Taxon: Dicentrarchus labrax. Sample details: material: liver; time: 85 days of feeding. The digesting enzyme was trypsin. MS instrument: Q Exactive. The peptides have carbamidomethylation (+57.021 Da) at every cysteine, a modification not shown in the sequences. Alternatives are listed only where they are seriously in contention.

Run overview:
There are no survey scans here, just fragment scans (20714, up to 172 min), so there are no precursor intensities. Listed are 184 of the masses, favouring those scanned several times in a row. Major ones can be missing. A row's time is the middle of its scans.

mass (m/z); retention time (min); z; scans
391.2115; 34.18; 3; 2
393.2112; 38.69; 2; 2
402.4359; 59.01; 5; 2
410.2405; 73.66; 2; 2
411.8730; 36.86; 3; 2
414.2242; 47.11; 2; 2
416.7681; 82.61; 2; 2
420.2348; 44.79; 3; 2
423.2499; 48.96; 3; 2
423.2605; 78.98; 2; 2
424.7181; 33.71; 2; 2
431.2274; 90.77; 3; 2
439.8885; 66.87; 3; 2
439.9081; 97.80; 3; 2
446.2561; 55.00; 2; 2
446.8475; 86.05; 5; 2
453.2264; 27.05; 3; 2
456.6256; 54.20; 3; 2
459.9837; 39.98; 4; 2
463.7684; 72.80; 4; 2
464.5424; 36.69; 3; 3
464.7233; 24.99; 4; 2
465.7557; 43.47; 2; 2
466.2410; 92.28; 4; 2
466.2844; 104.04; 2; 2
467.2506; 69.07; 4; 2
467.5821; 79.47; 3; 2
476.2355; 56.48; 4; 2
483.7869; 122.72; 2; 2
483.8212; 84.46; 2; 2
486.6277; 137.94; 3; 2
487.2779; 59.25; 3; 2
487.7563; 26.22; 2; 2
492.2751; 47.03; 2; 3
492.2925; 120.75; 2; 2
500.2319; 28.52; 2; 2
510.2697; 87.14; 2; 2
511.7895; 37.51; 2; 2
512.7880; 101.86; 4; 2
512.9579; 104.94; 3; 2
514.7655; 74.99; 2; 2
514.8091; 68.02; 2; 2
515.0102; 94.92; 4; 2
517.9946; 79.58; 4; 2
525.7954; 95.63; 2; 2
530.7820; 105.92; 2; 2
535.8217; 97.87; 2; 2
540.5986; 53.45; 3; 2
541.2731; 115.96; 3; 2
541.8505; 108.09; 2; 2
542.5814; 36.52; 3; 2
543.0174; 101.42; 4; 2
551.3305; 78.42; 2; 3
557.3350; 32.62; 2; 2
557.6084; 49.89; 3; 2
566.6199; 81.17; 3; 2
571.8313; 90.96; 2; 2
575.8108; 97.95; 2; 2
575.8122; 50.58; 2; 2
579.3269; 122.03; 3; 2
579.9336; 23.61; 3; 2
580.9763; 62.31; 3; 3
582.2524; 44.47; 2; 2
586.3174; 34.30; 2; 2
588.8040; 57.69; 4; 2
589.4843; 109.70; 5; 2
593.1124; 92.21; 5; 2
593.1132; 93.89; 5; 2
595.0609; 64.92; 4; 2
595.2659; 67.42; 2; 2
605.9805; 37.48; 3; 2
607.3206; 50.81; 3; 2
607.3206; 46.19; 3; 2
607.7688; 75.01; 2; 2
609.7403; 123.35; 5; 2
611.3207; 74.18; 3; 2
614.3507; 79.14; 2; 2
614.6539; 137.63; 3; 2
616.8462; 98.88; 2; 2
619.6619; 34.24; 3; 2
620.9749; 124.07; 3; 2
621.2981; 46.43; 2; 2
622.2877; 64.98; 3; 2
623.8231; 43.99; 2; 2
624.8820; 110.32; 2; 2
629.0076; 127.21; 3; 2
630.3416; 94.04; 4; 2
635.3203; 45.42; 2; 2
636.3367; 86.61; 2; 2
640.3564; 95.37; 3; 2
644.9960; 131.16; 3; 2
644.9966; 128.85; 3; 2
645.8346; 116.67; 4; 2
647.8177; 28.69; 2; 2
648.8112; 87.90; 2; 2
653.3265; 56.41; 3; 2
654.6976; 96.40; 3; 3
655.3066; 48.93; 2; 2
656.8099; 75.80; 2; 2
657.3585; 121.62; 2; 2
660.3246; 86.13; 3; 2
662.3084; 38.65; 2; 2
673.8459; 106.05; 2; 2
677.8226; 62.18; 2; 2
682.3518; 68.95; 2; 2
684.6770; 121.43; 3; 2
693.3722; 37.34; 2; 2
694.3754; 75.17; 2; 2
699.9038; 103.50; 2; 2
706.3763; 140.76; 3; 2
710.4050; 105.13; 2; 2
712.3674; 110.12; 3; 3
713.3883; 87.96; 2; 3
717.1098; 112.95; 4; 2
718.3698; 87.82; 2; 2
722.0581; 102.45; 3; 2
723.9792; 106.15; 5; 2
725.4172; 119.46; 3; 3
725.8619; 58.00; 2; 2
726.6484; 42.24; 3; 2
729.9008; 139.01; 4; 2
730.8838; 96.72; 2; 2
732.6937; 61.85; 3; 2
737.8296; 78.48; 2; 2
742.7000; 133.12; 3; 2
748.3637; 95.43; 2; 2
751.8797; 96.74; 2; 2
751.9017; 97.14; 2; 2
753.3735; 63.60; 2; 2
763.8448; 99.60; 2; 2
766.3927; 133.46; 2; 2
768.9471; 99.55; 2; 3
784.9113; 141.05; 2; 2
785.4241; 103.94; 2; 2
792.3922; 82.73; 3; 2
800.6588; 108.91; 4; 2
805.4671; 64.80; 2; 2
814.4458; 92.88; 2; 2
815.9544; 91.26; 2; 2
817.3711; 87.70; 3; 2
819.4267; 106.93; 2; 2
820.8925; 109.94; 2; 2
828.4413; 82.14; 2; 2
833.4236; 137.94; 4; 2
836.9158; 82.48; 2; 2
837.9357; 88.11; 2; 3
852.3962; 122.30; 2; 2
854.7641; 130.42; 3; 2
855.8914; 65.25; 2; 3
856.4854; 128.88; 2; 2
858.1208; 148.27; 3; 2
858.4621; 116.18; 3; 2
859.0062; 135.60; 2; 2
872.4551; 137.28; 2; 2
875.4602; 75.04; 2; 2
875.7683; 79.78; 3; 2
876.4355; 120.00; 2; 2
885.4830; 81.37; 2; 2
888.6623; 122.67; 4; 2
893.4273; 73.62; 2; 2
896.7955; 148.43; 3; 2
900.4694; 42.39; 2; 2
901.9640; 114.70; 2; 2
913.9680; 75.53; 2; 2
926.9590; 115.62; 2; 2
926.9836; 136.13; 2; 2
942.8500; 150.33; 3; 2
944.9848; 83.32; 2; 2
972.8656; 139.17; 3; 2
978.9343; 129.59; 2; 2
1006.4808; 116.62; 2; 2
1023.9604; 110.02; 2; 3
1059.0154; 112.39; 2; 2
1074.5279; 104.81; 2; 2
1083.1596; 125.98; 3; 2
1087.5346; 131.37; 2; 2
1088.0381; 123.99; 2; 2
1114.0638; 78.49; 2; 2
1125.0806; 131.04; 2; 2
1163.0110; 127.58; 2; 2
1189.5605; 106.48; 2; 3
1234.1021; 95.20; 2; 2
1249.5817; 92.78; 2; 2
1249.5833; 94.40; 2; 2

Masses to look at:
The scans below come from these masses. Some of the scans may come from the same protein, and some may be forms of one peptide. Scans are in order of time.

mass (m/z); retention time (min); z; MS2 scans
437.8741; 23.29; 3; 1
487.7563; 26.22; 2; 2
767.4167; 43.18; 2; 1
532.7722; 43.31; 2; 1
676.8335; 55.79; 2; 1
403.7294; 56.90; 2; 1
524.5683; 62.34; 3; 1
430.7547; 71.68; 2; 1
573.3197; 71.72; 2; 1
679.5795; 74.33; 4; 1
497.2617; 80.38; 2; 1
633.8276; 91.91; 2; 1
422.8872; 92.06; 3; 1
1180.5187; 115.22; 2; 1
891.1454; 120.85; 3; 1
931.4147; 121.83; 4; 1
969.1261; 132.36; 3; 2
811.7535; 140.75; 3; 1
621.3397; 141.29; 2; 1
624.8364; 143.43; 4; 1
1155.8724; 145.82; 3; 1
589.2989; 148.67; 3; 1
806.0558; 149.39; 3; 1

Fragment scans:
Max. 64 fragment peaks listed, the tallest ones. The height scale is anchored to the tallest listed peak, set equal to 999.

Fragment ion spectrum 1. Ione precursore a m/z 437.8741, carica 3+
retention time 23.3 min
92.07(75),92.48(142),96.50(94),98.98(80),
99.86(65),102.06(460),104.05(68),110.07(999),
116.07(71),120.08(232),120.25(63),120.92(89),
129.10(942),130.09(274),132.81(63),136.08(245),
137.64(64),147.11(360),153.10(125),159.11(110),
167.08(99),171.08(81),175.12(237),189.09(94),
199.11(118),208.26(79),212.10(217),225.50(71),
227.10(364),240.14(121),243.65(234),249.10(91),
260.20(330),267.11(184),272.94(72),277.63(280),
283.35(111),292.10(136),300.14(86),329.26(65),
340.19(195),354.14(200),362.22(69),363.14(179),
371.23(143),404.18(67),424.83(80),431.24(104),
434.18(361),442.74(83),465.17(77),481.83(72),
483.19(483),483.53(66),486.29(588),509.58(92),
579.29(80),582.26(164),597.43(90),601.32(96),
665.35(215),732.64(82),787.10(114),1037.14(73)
Hits:
1. SEHEVEDPELK | high, 99%
Protein: Proliferation-associated 2G4, b (A0A8C4ETN3)
Peak labels: immonium E (102.06), immonium H (110.07), y1-H2O (129.10), y1-NH3 (130.09), y1 (147.11), a2 (189.09), y4²⁺ (243.65), y2 (260.20), int PEL (340.19), b3 (354.14), y3-H2O (371.23), b4-H2O (465.17), b4 (483.19), y4 (486.29), b5 (582.26), y5 (601.32)

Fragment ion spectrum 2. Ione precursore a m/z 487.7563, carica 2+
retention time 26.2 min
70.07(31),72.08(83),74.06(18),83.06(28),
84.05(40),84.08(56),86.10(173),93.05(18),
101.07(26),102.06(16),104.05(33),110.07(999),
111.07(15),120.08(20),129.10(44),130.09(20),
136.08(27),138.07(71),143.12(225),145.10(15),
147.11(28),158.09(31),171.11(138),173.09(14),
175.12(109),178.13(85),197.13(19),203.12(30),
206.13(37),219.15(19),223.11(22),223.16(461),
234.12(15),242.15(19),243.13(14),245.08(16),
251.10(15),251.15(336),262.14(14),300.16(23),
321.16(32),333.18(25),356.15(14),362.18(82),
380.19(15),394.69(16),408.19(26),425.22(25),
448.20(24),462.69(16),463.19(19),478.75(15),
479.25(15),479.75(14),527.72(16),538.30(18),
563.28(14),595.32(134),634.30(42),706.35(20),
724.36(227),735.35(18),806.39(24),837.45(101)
Hits:
1. HLEGISYR | high, 99%
Protein: Glycogen debranching enzyme (agla, A0A8P4GJJ5)
Peak labels: immonium E-H2O (84.05), immonium L/I (86.10), immonium E (102.06), immonium H (110.07), immonium Y (136.08), int GI-CO (143.12), y1-NH3 (158.09), int GI (171.11), y1 (175.12), int SY-CO (223.11), a2 (223.16), int LE (243.13), int SY (251.10), b2 (251.15), int LEG (300.16), y2-NH3 (321.16), b3-H2O (362.18), b3 (380.19), y3-NH3 (408.19), y3 (425.22), parent-H2O²⁺ (478.75), parent-H2O²⁺ M+1 (479.25), y4 (538.30), y5 (595.32), y6-H2O (706.35), y6 (724.36), y7 (837.45)

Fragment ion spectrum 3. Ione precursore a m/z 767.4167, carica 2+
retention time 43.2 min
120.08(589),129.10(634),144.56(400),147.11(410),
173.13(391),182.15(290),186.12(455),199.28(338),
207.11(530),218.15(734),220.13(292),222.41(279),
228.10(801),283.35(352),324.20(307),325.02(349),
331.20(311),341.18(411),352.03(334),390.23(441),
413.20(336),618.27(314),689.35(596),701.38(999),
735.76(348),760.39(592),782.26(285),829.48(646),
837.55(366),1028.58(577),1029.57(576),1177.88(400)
Hits:
1. ASSIFGAAKPVDTAAK | fairly high, 90%
Protein: Eukaryotic translation initiation factor 4B (EIF4BB, E6ZFG9)
Peak labels: immonium F (120.08), y1-H2O (129.10), y1 (147.11), y2 (218.15), b3-H2O (228.10), b4-H2O (341.18), y4 (390.23), int PVDT (413.20), y7 (701.38), y8 (829.48), y11 (1028.58), b11 (1029.57)

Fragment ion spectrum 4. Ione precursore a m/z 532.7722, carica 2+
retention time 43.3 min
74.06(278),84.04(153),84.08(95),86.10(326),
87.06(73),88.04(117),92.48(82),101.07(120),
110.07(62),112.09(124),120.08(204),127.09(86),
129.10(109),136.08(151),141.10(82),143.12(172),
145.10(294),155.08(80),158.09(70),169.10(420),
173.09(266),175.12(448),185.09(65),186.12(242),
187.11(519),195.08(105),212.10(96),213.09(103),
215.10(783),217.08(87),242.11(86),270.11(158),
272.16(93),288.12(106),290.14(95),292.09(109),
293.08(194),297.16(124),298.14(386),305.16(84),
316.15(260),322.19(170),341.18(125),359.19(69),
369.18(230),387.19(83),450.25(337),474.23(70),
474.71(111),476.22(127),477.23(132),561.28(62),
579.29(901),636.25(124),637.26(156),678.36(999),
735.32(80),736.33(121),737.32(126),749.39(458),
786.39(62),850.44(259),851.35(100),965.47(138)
Hits:
1. VDTAVEQFR | high, 99%
Protein: Glycogen debranching enzyme (agla, A0A8P4GJJ5)
Peak labels: immonium T (74.06), immonium E-H2O (84.04), immonium D (88.04), immonium Q (101.07), immonium R-NH3 (112.09), immonium F (120.08), int TA-CO (145.10), int TA-H2O (155.08), y1-NH3 (158.09), int TA (173.09), y1 (175.12), a2 (187.11), b2 (215.10), int DT (217.08), int DTA-H2O (270.11), int TAV (272.16), int DTA (288.12), y4²⁺ (290.14), b3-H2O (298.14), y2-NH3 (305.16), b3 (316.15), y2 (322.19), a4 (359.19), b4-H2O (369.18), b4 (387.19), y3 (450.25), y8-H2O²⁺ (474.23), y4-H2O (561.28), y4 (579.29), y5 (678.36), y6 (749.39), y7 (850.44), y8 (965.47)

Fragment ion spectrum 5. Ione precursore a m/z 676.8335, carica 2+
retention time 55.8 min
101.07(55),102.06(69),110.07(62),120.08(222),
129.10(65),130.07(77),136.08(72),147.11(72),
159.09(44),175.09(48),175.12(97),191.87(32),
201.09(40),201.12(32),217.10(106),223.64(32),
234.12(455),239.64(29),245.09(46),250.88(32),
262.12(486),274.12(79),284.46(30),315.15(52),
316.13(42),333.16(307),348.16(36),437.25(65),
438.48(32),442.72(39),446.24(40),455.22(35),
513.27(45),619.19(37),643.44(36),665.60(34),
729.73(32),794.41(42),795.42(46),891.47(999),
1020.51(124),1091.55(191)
Hits:
1. NFAEPGSNVYVR | high, 99%
Protein: Glycogen debranching enzyme (agla, A0A8P4GJJ5)
Peak labels: immonium E (102.06), immonium F (120.08), immonium Y (136.08), y1 (175.12), int AE (201.09), a2 (234.12), b2-NH3 (245.09), b2 (262.12), b3-H2O (315.15), b3-NH3 (316.13), b3 (333.16), int FAE (348.16), y3 (437.25), y8²⁺ (446.24), int PGSNV (455.22), y7 (794.41), y8 (891.47), y9 (1020.51), y10 (1091.55)

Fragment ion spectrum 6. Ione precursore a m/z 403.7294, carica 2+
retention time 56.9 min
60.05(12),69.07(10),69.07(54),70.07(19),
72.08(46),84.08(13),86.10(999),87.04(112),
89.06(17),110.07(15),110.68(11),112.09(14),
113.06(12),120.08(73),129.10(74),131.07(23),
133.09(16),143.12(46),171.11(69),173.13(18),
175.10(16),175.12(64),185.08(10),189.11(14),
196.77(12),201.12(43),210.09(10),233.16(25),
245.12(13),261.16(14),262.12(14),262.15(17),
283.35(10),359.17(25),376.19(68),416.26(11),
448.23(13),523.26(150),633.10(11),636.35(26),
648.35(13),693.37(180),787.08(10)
Hits:
1. AVLFSNR | low, 40%
2. LGLSFNR | very low, 15%
The fragments do not clearly separate these candidates.
Peak labels, assuming the first: immonium S (60.05), immonium V (72.08), immonium L/I (86.10), immonium R-NH3 (112.09), immonium F (120.08), a2 (143.12), b2 (171.11), y1 (175.12), int LF-CO (233.16), int LF (261.16), y3-NH3 (359.17), y3 (376.19), y4 (523.26), y5 (636.35)

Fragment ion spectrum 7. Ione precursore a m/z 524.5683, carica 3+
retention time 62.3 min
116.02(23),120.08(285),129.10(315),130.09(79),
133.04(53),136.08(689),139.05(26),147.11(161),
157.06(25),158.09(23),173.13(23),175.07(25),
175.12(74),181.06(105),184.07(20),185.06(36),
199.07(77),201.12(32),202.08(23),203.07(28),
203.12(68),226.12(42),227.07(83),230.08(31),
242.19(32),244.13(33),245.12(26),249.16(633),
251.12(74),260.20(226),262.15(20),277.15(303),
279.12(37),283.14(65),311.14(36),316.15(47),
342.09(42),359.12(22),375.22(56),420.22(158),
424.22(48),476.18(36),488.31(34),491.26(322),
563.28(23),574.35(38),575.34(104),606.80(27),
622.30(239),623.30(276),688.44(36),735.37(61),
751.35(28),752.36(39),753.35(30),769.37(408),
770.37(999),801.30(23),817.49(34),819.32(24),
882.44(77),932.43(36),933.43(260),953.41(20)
Hits:
1. EDDSDKFCSLDLK | high, 99%
Protein: Glycogen debranching enzyme (agla, A0A8P4GJJ5)
Peak labels: immonium F (120.08), y1-H2O (129.10), y1-NH3 (130.09), immonium C(cam) (133.04), y1 (147.11), b2-H2O (227.07), y2-H2O (242.19), y2 (260.20), b3-H2O (342.09), y3 (375.22), y4 (488.31), y9²⁺ (563.28), y5 (575.34), y10²⁺ (606.80), y6 (735.37), b7-H2O (819.32), y7 (882.44)
Likely co-fragmented peptide: IYFMAGTSR, 2+, precursor 523.26. Ions: y1 (175.12), y2 (262.15), b2 (277.15), y4 (420.22), b3 (424.22), y5 (491.26), y6 (622.30), y7 (769.37), y8 (932.43)

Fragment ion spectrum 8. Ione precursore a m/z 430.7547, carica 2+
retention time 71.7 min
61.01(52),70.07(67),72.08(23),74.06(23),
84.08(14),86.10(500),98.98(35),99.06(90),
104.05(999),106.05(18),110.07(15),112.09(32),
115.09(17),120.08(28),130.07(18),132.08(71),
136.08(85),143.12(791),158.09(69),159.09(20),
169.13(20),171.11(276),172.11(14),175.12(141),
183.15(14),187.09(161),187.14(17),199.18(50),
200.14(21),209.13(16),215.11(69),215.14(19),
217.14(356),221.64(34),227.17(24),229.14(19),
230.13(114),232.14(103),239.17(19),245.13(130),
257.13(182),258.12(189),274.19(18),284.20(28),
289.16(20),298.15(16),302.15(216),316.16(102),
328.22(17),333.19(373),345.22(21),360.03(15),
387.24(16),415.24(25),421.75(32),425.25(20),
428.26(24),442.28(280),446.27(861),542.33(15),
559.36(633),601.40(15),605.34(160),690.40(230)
Hits:
1. GLMLITGR | high, 99%
Protein: Glycogen debranching enzyme (agla, A0A8P4GJJ5)
Peak labels: immonium T (74.06), immonium L/I (86.10), immonium M (104.05), immonium R-NH3 (112.09), a2 (143.12), y1-NH3 (158.09), b2 (171.11), y1 (175.12), int IT-CO (187.14), int LI-CO (199.18), y2-NH3 (215.11), int IT (215.14), int LM-CO (217.14), int LI (227.17), y2 (232.14), int LM (245.13), b3 (302.15), y3-NH3 (316.16), int LIT (328.22), y3 (333.19), a4 (387.24), b4 (415.24), parent-H2O²⁺ (421.75), y4-H2O (428.26), y4 (446.27), y5-NH3 (542.33), y5 (559.36), y6 (690.40)

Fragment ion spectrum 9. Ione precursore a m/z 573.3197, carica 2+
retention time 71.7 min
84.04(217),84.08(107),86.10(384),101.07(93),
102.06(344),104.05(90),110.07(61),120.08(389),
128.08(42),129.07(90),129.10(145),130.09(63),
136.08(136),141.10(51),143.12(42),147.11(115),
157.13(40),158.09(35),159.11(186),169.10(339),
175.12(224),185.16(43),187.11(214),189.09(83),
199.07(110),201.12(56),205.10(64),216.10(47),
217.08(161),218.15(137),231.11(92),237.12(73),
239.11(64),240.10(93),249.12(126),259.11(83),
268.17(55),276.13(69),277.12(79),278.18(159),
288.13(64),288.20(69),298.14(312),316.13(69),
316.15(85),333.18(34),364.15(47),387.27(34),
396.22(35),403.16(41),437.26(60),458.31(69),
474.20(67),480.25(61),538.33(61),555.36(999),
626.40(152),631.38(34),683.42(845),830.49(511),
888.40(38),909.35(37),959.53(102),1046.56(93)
Hits:
1. VSEFGAPAVLR | high, 99%
Protein: Enoyl reductase (ER) domain-containing protein (cryz, A0A8P4GK09)
Peak labels: immonium E-H2O (84.04), immonium L/I (86.10), int GA-CO (101.07), immonium E (102.06), immonium F (120.08), int GA (129.07), y1-NH3 (158.09), a2 (159.11), b2-H2O (169.10), y1 (175.12), b2 (187.11), int SE-CO (189.09), int SE-H2O (199.07), int FG (205.10), int SE (217.08), int EF-CO (249.12), int EF-H2O (259.11), int PAV (268.17), int FGA (276.13), int EF (277.12), y5²⁺ (278.18), y2 (288.20), b3-H2O (298.14), b3 (316.15), int SEF (364.15), y3 (387.27), y4 (458.31), y5-NH3 (538.33), y5 (555.36), y6 (626.40), y7 (683.42), y8 (830.49), y9 (959.53), y10 (1046.56)

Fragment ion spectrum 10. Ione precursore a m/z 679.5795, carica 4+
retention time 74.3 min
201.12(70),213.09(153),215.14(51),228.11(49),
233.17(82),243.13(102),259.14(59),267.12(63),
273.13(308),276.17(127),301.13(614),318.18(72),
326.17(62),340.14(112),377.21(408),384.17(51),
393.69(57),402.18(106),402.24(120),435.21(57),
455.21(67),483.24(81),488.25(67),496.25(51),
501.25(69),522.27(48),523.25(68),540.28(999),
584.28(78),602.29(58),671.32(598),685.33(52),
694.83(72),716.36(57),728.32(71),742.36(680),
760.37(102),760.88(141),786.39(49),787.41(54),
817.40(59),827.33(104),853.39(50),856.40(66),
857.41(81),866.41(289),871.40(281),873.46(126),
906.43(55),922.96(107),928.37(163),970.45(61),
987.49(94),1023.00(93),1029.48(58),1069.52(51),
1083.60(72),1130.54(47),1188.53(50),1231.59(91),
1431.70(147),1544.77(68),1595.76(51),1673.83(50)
Hits:
1. HYTVTTTTVTREEPDLEAMYTTR | high, 99%
Protein: Junction plakoglobin a (jupa, A0A8C4IQJ3)
Peak labels: int TV (201.12), int PD (213.09), int LE-CO (215.14), int LE (243.13), y2-NH3 (259.14), a2 (273.13), y2 (276.17), b2 (301.13), int PDL (326.17), y3 (377.21), b3-H2O (384.17), b7-H2O²⁺ (393.69), b3 (402.18), int EPDL (455.21), b4-H2O (483.24), b4 (501.25), y4-H2O (522.27), y4-NH3 (523.25), y4 (540.28), b5-H2O (584.28), b5 (602.29), y5 (671.32), b6-H2O (685.33), y6 (742.36), b13²⁺ (760.37), b13²⁺ M+1 (760.88), y7-H2O (853.39), y14²⁺ (856.40), b15-H2O²⁺ (857.41), b15²⁺ (866.41), y7 (871.40), b16²⁺ (922.96), b18²⁺ (1023.00)

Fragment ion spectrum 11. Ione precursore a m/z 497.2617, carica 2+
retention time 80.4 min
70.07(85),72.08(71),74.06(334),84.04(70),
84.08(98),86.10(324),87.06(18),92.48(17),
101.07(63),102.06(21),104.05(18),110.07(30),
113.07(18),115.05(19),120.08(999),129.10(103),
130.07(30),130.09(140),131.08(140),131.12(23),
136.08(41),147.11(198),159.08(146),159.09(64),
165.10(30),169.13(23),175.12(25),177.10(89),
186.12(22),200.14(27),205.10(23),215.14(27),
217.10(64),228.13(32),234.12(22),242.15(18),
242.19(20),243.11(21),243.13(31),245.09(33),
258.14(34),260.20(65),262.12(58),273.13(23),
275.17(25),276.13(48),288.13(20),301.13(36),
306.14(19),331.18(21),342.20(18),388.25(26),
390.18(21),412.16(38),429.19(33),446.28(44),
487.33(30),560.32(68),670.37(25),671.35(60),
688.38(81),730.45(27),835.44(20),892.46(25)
Hits:
1. TGFQNWLK | high, 99%
Protein: Transgelin (LOC127364138, A0A8C4NZ18)
Peak labels: a1 (74.06), immonium Q-NH3 (84.04), immonium K-NH3 (84.08), immonium L/I (86.10), immonium N (87.06), immonium Q (101.07), immonium F (120.08), y1-H2O (129.10), y1-NH3 (130.09), a2 (131.08), y1 (147.11), b2 (159.08), immonium W (159.09), int GF-CO (177.10), int GF (205.10), y2-H2O (242.19), int QN (243.11), y2 (260.20), int NW-CO (273.13), int FQ (276.13), b3-H2O (288.13), int NW (301.13), b3 (306.14), int FQN (390.18), int QNW (429.19), y3 (446.28), y4 (560.32), y5-NH3 (671.35), y5 (688.38), y6 (835.44), y7 (892.46)

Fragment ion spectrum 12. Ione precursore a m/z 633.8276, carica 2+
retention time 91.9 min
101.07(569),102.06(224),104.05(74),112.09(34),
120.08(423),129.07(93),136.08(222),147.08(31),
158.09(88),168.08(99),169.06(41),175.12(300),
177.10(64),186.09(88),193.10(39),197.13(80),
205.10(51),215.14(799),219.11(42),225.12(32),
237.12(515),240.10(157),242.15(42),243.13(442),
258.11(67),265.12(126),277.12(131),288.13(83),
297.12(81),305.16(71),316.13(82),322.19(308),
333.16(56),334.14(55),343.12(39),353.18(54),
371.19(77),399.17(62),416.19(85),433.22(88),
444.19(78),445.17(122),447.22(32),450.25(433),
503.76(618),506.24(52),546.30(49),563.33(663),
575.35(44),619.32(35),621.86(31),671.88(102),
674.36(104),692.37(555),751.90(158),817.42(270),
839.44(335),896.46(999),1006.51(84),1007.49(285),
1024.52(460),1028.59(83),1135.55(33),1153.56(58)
Hits:
1. LEQGFELQFR | high, 99%
Protein: Glycogen debranching enzyme (agla, A0A8P4GJJ5)
Peak labels: immonium Q (101.07), immonium E (102.06), immonium R-NH3 (112.09), immonium F (120.08), y1-NH3 (158.09), y1 (175.12), int GF-CO (177.10), int QG (186.09), int GF (205.10), a2 (215.14), b2-H2O (225.12), int EQ-H2O (240.10), int LQ (242.15), b2 (243.13), int EQ (258.11), int FE (277.12), y2-NH3 (305.16), int GFE-H2O (316.13), y2 (322.19), int QGF (333.16), int GFE (334.14), b3-H2O (353.18), b3 (371.19), y3-NH3 (433.22), int GFEL (447.22), y3 (450.25), y8-H2O²⁺ (503.76), y4-NH3 (546.30), y4 (563.33), y5-H2O (674.36), y5 (692.37), y6 (839.44), y7 (896.46), y8-H2O (1006.51), y8-NH3 (1007.49), y8 (1024.52), y9-H2O (1135.55), y9 (1153.56)

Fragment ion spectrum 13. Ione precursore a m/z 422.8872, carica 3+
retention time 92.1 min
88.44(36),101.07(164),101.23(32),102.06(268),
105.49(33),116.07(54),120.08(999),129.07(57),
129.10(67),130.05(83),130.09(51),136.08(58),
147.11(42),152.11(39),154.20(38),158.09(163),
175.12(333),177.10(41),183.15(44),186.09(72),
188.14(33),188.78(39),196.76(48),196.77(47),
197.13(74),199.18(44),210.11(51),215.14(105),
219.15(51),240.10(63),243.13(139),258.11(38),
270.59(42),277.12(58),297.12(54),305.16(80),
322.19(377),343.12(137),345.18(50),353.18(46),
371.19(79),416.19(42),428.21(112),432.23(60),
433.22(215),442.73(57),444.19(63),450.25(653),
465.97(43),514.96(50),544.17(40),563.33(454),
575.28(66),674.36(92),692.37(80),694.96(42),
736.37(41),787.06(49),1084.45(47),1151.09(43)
The same neutral mass as scan 12, in a different charge state and at about the same time. The peaks in common include that scan's b2, b3, y1, y2, y3, y4 and y5.
Hits:
1. LEQGFELQFR | high, 99%
Protein: Glycogen debranching enzyme (agla, A0A8P4GJJ5)
Peak labels: immonium Q (101.07), immonium E (102.06), immonium F (120.08), y1-NH3 (158.09), y1 (175.12), int QG (186.09), a2 (215.14), int EQ-H2O (240.10), b2 (243.13), int EQ (258.11), int FE (277.12), y2-NH3 (305.16), y2 (322.19), b3-H2O (353.18), b3 (371.19), b4 (428.21), y3-H2O (432.23), y3-NH3 (433.22), y3 (450.25), y4 (563.33), b5 (575.28), y5-H2O (674.36), y5 (692.37)

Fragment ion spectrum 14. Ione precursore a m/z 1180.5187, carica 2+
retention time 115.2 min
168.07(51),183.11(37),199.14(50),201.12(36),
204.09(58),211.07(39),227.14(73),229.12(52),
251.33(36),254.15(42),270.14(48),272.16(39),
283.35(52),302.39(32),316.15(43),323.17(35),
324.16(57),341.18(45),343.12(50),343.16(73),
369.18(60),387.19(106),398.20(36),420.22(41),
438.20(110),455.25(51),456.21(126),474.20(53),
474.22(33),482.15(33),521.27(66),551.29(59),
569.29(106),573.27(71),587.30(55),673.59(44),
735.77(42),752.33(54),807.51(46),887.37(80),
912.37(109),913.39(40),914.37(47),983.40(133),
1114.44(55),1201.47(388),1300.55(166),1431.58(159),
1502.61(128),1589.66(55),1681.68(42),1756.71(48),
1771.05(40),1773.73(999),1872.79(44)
Hits:
1. SALDSLPSSAMVSMACCATGSTR | high, 98%
Protein: Glycogen debranching enzyme (agla, A0A8P4GJJ5)
Peak labels: int SL-H2O (183.11), int SL (201.12), int LD (229.12), b3-H2O (254.15), b3 (272.16), int LDS (316.15), int PSSA (343.16), b4-H2O (369.18), b4 (387.19), y4 (420.22), b5-H2O (456.21), int PSSAM (474.20), b5 (474.22), y5 (521.27), b6-H2O (569.29), int PSSAMV (573.27), b6 (587.30), y7 (752.33), y17²⁺ (887.37), y8 (912.37), y9 (983.40), y10 (1114.44), y11 (1201.47), y12 (1300.55), y13 (1431.58), y14 (1502.61), y15 (1589.66), y17-NH3 (1756.71), y17 (1773.73)

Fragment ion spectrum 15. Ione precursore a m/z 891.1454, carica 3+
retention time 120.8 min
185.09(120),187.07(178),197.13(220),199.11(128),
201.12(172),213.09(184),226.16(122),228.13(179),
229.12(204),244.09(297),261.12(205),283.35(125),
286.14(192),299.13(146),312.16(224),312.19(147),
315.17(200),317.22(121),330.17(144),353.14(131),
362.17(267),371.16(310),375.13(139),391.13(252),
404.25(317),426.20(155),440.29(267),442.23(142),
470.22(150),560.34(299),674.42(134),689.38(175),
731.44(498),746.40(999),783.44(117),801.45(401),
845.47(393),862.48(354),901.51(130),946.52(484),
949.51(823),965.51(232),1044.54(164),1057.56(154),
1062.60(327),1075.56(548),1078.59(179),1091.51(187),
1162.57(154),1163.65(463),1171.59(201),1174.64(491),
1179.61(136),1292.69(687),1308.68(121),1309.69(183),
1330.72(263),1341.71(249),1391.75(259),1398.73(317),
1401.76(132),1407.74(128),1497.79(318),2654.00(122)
Hits:
1. KPTLPYTPGTDVAGVVETVGEGVSAVK | high, 99%
Protein: Enoyl reductase (ER) domain-containing protein (cryz, A0A8P4GK09)
Peak labels: b2 (226.16), int VAG (228.13), int GEG (244.09), int DVA (286.14), int VET-H2O (312.16), int PTL (312.19), int GVSA (315.17), y3 (317.22), int VET (330.17), int PYT (362.17), int PGTD (371.16), y4 (404.25), b4 (440.29), int PGTDV (470.22), y6 (560.34), y7 (689.38), y8 (746.40), b7-H2O (783.44), b7 (801.45), y9 (845.47), y10 (946.52), y11-H2O (1057.56), y11 (1075.56), b11 (1171.59), y12 (1174.64), y14 (1330.72), b13 (1341.71), b14 (1398.73), y15 (1401.76), b15 (1497.79)

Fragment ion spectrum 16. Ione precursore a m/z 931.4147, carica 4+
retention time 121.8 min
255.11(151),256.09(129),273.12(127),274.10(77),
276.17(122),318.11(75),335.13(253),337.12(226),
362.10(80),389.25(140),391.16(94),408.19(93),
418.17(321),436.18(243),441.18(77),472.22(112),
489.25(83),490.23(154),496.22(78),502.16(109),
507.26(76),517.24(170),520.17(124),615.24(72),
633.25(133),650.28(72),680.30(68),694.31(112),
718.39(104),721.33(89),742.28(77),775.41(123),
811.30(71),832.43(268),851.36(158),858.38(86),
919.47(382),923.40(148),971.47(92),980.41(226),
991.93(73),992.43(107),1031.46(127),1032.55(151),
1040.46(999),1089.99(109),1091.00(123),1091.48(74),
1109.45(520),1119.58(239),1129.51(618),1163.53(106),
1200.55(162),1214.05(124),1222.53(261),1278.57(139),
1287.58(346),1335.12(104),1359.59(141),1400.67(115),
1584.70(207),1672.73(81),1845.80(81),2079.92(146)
Hits:
1. YGNTVDMDSALETFVPHSSSPQHIEECCGWLR | high, 99%
Protein: Glycogen debranching enzyme (agla, A0A8P4GJJ5)
Peak labels: int GNT-H2O (255.11), int DSA-H2O (256.09), int GNT (273.12), int DSA (274.10), b3-NH3 (318.11), b3 (335.13), int DMD (362.10), a4 (408.19), b4-H2O (418.17), b4 (436.18), int PHSSS (496.22), b5-H2O (517.24), b6-NH3 (633.25), b6 (650.28), y10²⁺ (680.30), y6 (851.36), y15²⁺ (923.40), y7 (980.41), y16²⁺ (991.93), y16²⁺ M+1 (992.43), y17-H2O²⁺ (1031.46), y17²⁺ (1040.46), y18²⁺ (1089.99), y8 (1109.45), y19²⁺ (1163.53), y20²⁺ (1214.05), y9 (1222.53), y21²⁺ (1278.57), y22²⁺ (1335.12), y10 (1359.59), y12 (1584.70), y15 (1845.80), y17 (2079.92)

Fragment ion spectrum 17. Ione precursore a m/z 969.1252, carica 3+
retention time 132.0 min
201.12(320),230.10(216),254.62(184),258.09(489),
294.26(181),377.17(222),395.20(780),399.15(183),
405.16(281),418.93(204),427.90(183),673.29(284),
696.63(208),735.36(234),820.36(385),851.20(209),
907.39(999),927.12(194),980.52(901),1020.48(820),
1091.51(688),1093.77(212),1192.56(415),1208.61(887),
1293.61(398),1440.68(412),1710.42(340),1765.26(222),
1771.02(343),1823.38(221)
Hits: no confident match

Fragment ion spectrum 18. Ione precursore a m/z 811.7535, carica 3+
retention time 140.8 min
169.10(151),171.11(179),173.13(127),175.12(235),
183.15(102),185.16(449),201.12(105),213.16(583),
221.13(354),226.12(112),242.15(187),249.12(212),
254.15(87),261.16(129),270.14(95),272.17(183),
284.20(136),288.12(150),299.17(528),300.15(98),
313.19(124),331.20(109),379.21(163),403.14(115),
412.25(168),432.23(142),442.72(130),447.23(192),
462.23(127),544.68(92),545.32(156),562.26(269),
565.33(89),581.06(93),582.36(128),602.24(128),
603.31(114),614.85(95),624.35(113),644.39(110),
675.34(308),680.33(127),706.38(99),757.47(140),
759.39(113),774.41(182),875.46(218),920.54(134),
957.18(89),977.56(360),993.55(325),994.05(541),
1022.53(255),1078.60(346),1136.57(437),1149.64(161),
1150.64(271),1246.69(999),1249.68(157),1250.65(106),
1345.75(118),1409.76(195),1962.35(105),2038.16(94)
Hits:
1. VAQLGLAAGCNQLNFTVLDWNK picked at isotope +1 | fairly high, 90%
Protein: Spermidine/spermine N1-acetyltransferase family member 2a, tandem duplicate 2 (sat2a.1, A0A8C4HAK9)
Peak labels: b2 (171.11), int GLA (242.15), y2 (261.16), int LGL (284.20), b3 (299.17), int AQL (313.19), int CNQ (403.14), b4 (412.25), y3 (447.23), int NFTV (462.23), y4 (562.26), b6-NH3 (565.33), b6 (582.36), y5 (675.34), y6 (774.41), y7 (875.46), y8 (1022.53), y9 (1136.57)
Likely co-fragmented peptide: VLYPATGYLVLAWR, 2+, precursor 811.46. Ions: y1 (175.12), b2 (213.16), y3 (432.23), y4 (545.32), y5 (644.39), y6 (757.47), y7 (920.54), y8 (977.56), y9 (1078.60), y10 (1149.64), y11 (1246.69), y12 (1409.76)

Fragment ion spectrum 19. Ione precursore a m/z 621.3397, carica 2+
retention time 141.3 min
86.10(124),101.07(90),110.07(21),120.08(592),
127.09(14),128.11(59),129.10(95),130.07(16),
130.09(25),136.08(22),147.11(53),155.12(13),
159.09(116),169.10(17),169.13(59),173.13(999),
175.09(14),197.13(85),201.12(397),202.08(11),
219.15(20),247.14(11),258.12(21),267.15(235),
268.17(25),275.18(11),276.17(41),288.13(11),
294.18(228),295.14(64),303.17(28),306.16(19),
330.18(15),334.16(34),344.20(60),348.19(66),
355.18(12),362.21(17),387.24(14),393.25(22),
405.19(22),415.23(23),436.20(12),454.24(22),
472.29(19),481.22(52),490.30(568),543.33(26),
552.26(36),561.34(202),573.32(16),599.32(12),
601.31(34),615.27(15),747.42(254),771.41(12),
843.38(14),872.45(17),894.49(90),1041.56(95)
Hits:
1. TVFFWAPVFK | high, 99%
Protein: Mitochondrial pyruvate carrier (A0A8C4F692)
Peak labels: immonium F (120.08), y1-H2O (129.10), y1-NH3 (130.09), y1 (147.11), immonium W (159.09), int AP (169.10), int PV-CO (169.13), a2 (173.13), int PV (197.13), b2 (201.12), int VF-CO (219.15), int VF (247.14), int WA (258.12), int FF-CO (267.15), int APV (268.17), y2-H2O (276.17), y2 (294.18), int FF (295.14), int FW-CO (306.16), b3-H2O (330.18), int FW (334.16), int PVF (344.20), b3 (348.19), int WAP (355.18), y3 (393.25), int FWA (405.19), int APVF (415.23), int WAPV (454.24), y4-H2O (472.29), int FFW (481.22), y4 (490.30), int FFWA (552.26), y5 (561.34), y6 (747.42), y7 (894.49), y8 (1041.56)

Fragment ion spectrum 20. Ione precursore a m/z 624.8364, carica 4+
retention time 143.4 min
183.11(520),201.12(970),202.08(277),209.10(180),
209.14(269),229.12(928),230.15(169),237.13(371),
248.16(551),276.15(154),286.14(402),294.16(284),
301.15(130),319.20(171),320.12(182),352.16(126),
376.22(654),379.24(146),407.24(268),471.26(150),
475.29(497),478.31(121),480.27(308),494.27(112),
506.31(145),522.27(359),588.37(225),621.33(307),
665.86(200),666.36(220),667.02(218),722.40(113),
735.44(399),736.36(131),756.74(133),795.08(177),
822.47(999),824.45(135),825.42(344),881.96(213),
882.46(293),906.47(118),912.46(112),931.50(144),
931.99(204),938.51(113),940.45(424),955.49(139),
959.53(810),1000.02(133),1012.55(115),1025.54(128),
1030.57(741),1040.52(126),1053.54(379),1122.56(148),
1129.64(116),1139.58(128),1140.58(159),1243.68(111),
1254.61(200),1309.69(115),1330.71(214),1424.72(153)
Hits:
1. IDLGVHVDGFISNVAHSFIVGATK | high, 99%
Protein: a variant or close relative of Proliferation-associated 2G4, b (A0A8C4ETN3)
Peak labels: a2 (201.12), int SN (202.08), int AH (209.10), int VH-CO (209.14), b2 (229.12), y2-H2O (230.15), int VH (237.13), y2 (248.16), int DLG (286.14), int GVH (294.16), int SNV (301.15), y3 (319.20), int DGF (320.12), int HVD (352.16), y4 (376.22), int LGVH (407.24), y9-H2O²⁺ (471.26), y5 (475.29), y9²⁺ (480.27), y6 (588.37), y18³⁺ (621.33), y13²⁺ (665.86), y13²⁺ M+1 (666.36), y19³⁺ (667.02), y14²⁺ (722.40), y7 (735.44), y22³⁺ (756.74), y23³⁺ (795.08), y8 (822.47), y16²⁺ (824.45), y17²⁺ (881.96), y17²⁺ M+1 (882.46), b9 (906.47), y18²⁺ (931.50), y18²⁺ M+1 (931.99), y9 (959.53), y19²⁺ (1000.02), y10-H2O (1012.55), a10 (1025.54), y10 (1030.57), b10 (1053.54), y11 (1129.64), y12 (1243.68), y13 (1330.71)

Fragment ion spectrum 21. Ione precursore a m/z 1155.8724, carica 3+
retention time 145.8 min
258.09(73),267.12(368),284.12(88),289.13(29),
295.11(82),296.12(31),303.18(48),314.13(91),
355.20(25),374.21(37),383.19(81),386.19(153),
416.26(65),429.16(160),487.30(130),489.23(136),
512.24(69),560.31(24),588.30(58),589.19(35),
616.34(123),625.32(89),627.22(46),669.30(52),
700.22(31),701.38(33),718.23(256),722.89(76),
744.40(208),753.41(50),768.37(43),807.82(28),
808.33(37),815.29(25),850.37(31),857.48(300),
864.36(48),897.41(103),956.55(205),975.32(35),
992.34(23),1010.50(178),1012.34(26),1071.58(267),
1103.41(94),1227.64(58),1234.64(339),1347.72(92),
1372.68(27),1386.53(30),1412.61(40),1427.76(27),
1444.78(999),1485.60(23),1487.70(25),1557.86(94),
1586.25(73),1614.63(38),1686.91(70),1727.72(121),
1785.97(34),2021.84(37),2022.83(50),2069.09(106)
Hits:
1. MYPTDDCEPCKPGEVELPLYDVIQEALQR | high, 99%
Protein: Glycogen debranching enzyme (agla, A0A8P4GJJ5)
Peak labels: int PC (258.09), a2 (267.12), int PGE (284.12), int CK (289.13), b2 (295.11), int PTD-H2O (296.12), y2 (303.18), int PTD (314.13), int PLY (374.21), int PGEV (383.19), int PCK (386.19), y3 (416.26), int PTDD (429.16), y4 (487.30), int PLYD (489.23), int PGEVE (512.24), int PLYDV (588.30), int PTDDC (589.19), y5 (616.34), int PGEVEL (625.32), int PCKPGE (669.30), int PLYDVI (701.38), int PTDDCE (718.23), y12²⁺ (722.89), y6 (744.40), y7 (857.48), y8 (956.55), b8 (1012.34), y9 (1071.58), y21²⁺ (1227.64), y10 (1234.64), y11 (1347.72), y12-NH3 (1427.76), y12 (1444.78), y13 (1557.86), y27²⁺ (1586.25), y14 (1686.91), y15 (1785.97), b17 (2021.84), b17 M+1 (2022.83), y18 (2069.09)

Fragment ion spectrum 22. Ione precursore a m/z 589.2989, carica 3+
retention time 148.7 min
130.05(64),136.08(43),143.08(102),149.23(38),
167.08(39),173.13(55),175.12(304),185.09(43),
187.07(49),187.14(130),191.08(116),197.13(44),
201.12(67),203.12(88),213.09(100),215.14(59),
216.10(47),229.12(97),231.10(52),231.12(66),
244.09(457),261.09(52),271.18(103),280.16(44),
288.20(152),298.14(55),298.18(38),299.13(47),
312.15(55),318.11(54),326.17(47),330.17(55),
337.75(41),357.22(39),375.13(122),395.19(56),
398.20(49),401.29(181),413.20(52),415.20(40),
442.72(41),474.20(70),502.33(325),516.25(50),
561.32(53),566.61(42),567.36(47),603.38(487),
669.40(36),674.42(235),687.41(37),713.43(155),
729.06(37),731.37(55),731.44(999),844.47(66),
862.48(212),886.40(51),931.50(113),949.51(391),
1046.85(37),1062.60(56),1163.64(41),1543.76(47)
Hits: not identified

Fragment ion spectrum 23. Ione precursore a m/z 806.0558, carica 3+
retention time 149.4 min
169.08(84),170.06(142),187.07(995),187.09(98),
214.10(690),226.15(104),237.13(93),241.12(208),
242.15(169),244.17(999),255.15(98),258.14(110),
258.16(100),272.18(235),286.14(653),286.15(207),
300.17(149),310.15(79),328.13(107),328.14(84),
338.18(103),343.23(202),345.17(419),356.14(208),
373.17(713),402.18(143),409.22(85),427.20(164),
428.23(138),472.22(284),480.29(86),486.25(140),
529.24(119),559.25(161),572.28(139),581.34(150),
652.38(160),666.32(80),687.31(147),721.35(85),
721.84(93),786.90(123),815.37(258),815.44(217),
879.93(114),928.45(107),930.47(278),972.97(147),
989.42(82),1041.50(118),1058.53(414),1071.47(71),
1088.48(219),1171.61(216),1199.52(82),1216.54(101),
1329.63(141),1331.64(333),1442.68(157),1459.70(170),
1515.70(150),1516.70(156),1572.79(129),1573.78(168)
Hits:
1. DAVWWWLQCIQDYATHVPK | high, 99%
Protein: Glycogen debranching enzyme (agla, A0A8P4GJJ5)
Peak labels: b2 (187.07), y2-H2O (226.15), int HV (237.13), int LQ (242.15), y2 (244.17), a3 (258.14), int VW-CO (258.16), int WL-CO (272.18), b3 (286.14), int VW (286.15), int WL (300.17), int ATH (310.15), int THV (338.18), y3 (343.23), int WW-CO (345.17), int WW (373.17), int LQC (402.18), int ATHV (409.22), int WLQ (428.23), b4 (472.22), y4 (480.29), int WWL (486.25), int WWW (559.25), y5 (581.34), y6 (652.38), y11²⁺ (666.32), y12-H2O²⁺ (721.35), y12-NH3²⁺ (721.84), y13²⁺ (786.90), y7 (815.44), y14²⁺ (879.93), y8 (930.47), y15²⁺ (972.97), y9-NH3 (1041.50), y9 (1058.53), y10 (1171.61), y11 (1331.64), y12-NH3 (1442.68), y12 (1459.70), y13 (1572.79), y13 M+1 (1573.78)

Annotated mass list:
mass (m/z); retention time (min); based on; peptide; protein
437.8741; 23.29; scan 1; SEHEVEDPELK; Proliferation-associated 2G4, b (A0A8C4ETN3)
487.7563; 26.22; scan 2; HLEGISYR; agla
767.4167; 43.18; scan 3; ASSIFGAAKPVDTAAK; EIF4BB
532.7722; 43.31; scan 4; VDTAVEQFR; agla
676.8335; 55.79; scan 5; NFAEPGSNVYVR; agla
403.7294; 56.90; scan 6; AVLFSNR (only a guess); -
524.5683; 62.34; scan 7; EDDSDKFCSLDLK; agla
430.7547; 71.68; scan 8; GLMLITGR; agla
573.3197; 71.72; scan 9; VSEFGAPAVLR; cryz
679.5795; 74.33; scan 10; HYTVTTTTVTREEPDLEAMYTTR; jupa
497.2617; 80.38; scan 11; TGFQNWLK; Transgelin (A0A8C4NZ18)
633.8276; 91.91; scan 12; LEQGFELQFR; agla
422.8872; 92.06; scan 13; LEQGFELQFR; agla
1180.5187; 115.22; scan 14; SALDSLPSSAMVSMACCATGSTR; agla
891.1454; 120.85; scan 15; KPTLPYTPGTDVAGVVETVGEGVSAVK; cryz
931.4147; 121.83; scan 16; YGNTVDMDSALETFVPHSSSPQHIEECCGWLR; agla
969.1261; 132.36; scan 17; unknown; -
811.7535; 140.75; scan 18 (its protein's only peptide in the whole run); VAQLGLAAGCNQLNFTVLDWNK picked at isotope +1; sat2a.1 (rests on one peptide)
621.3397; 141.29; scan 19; TVFFWAPVFK; Mitochondrial pyruvate carrier (A0A8C4F692)
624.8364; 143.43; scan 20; IDLGVHVDGFISNVAHSFIVGATK; a variant or close relative of Proliferation-associated 2G4, b (A0A8C4ETN3)
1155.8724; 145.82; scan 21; MYPTDDCEPCKPGEVELPLYDVIQEALQR; agla
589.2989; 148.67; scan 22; unknown; -
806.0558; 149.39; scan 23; DAVWWWLQCIQDYATHVPK; agla

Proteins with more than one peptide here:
- Scans 1 and 20: 2 peptides of Proliferation-associated 2G4, b (A0A8C4ETN3) or of its close relatives.
- Scans 2, 4, 5, 7, 8, 12, 13, 14, 16, 21 and 23: 10 peptides of Glycogen debranching enzyme (agla, A0A8P4GJJ5). These scans cover residues 27-36, 76-88, 309-317, 348-379, 474-485, 640-662, 1113-1120, 1156-1174 and 1186-1222 of its 1534 residues.
- Scans 9 and 15: 2 peptides of Enoyl reductase (ER) domain-containing protein (cryz, A0A8P4GK09). These scans cover residues 17-27 and 66-92 of its 333 residues.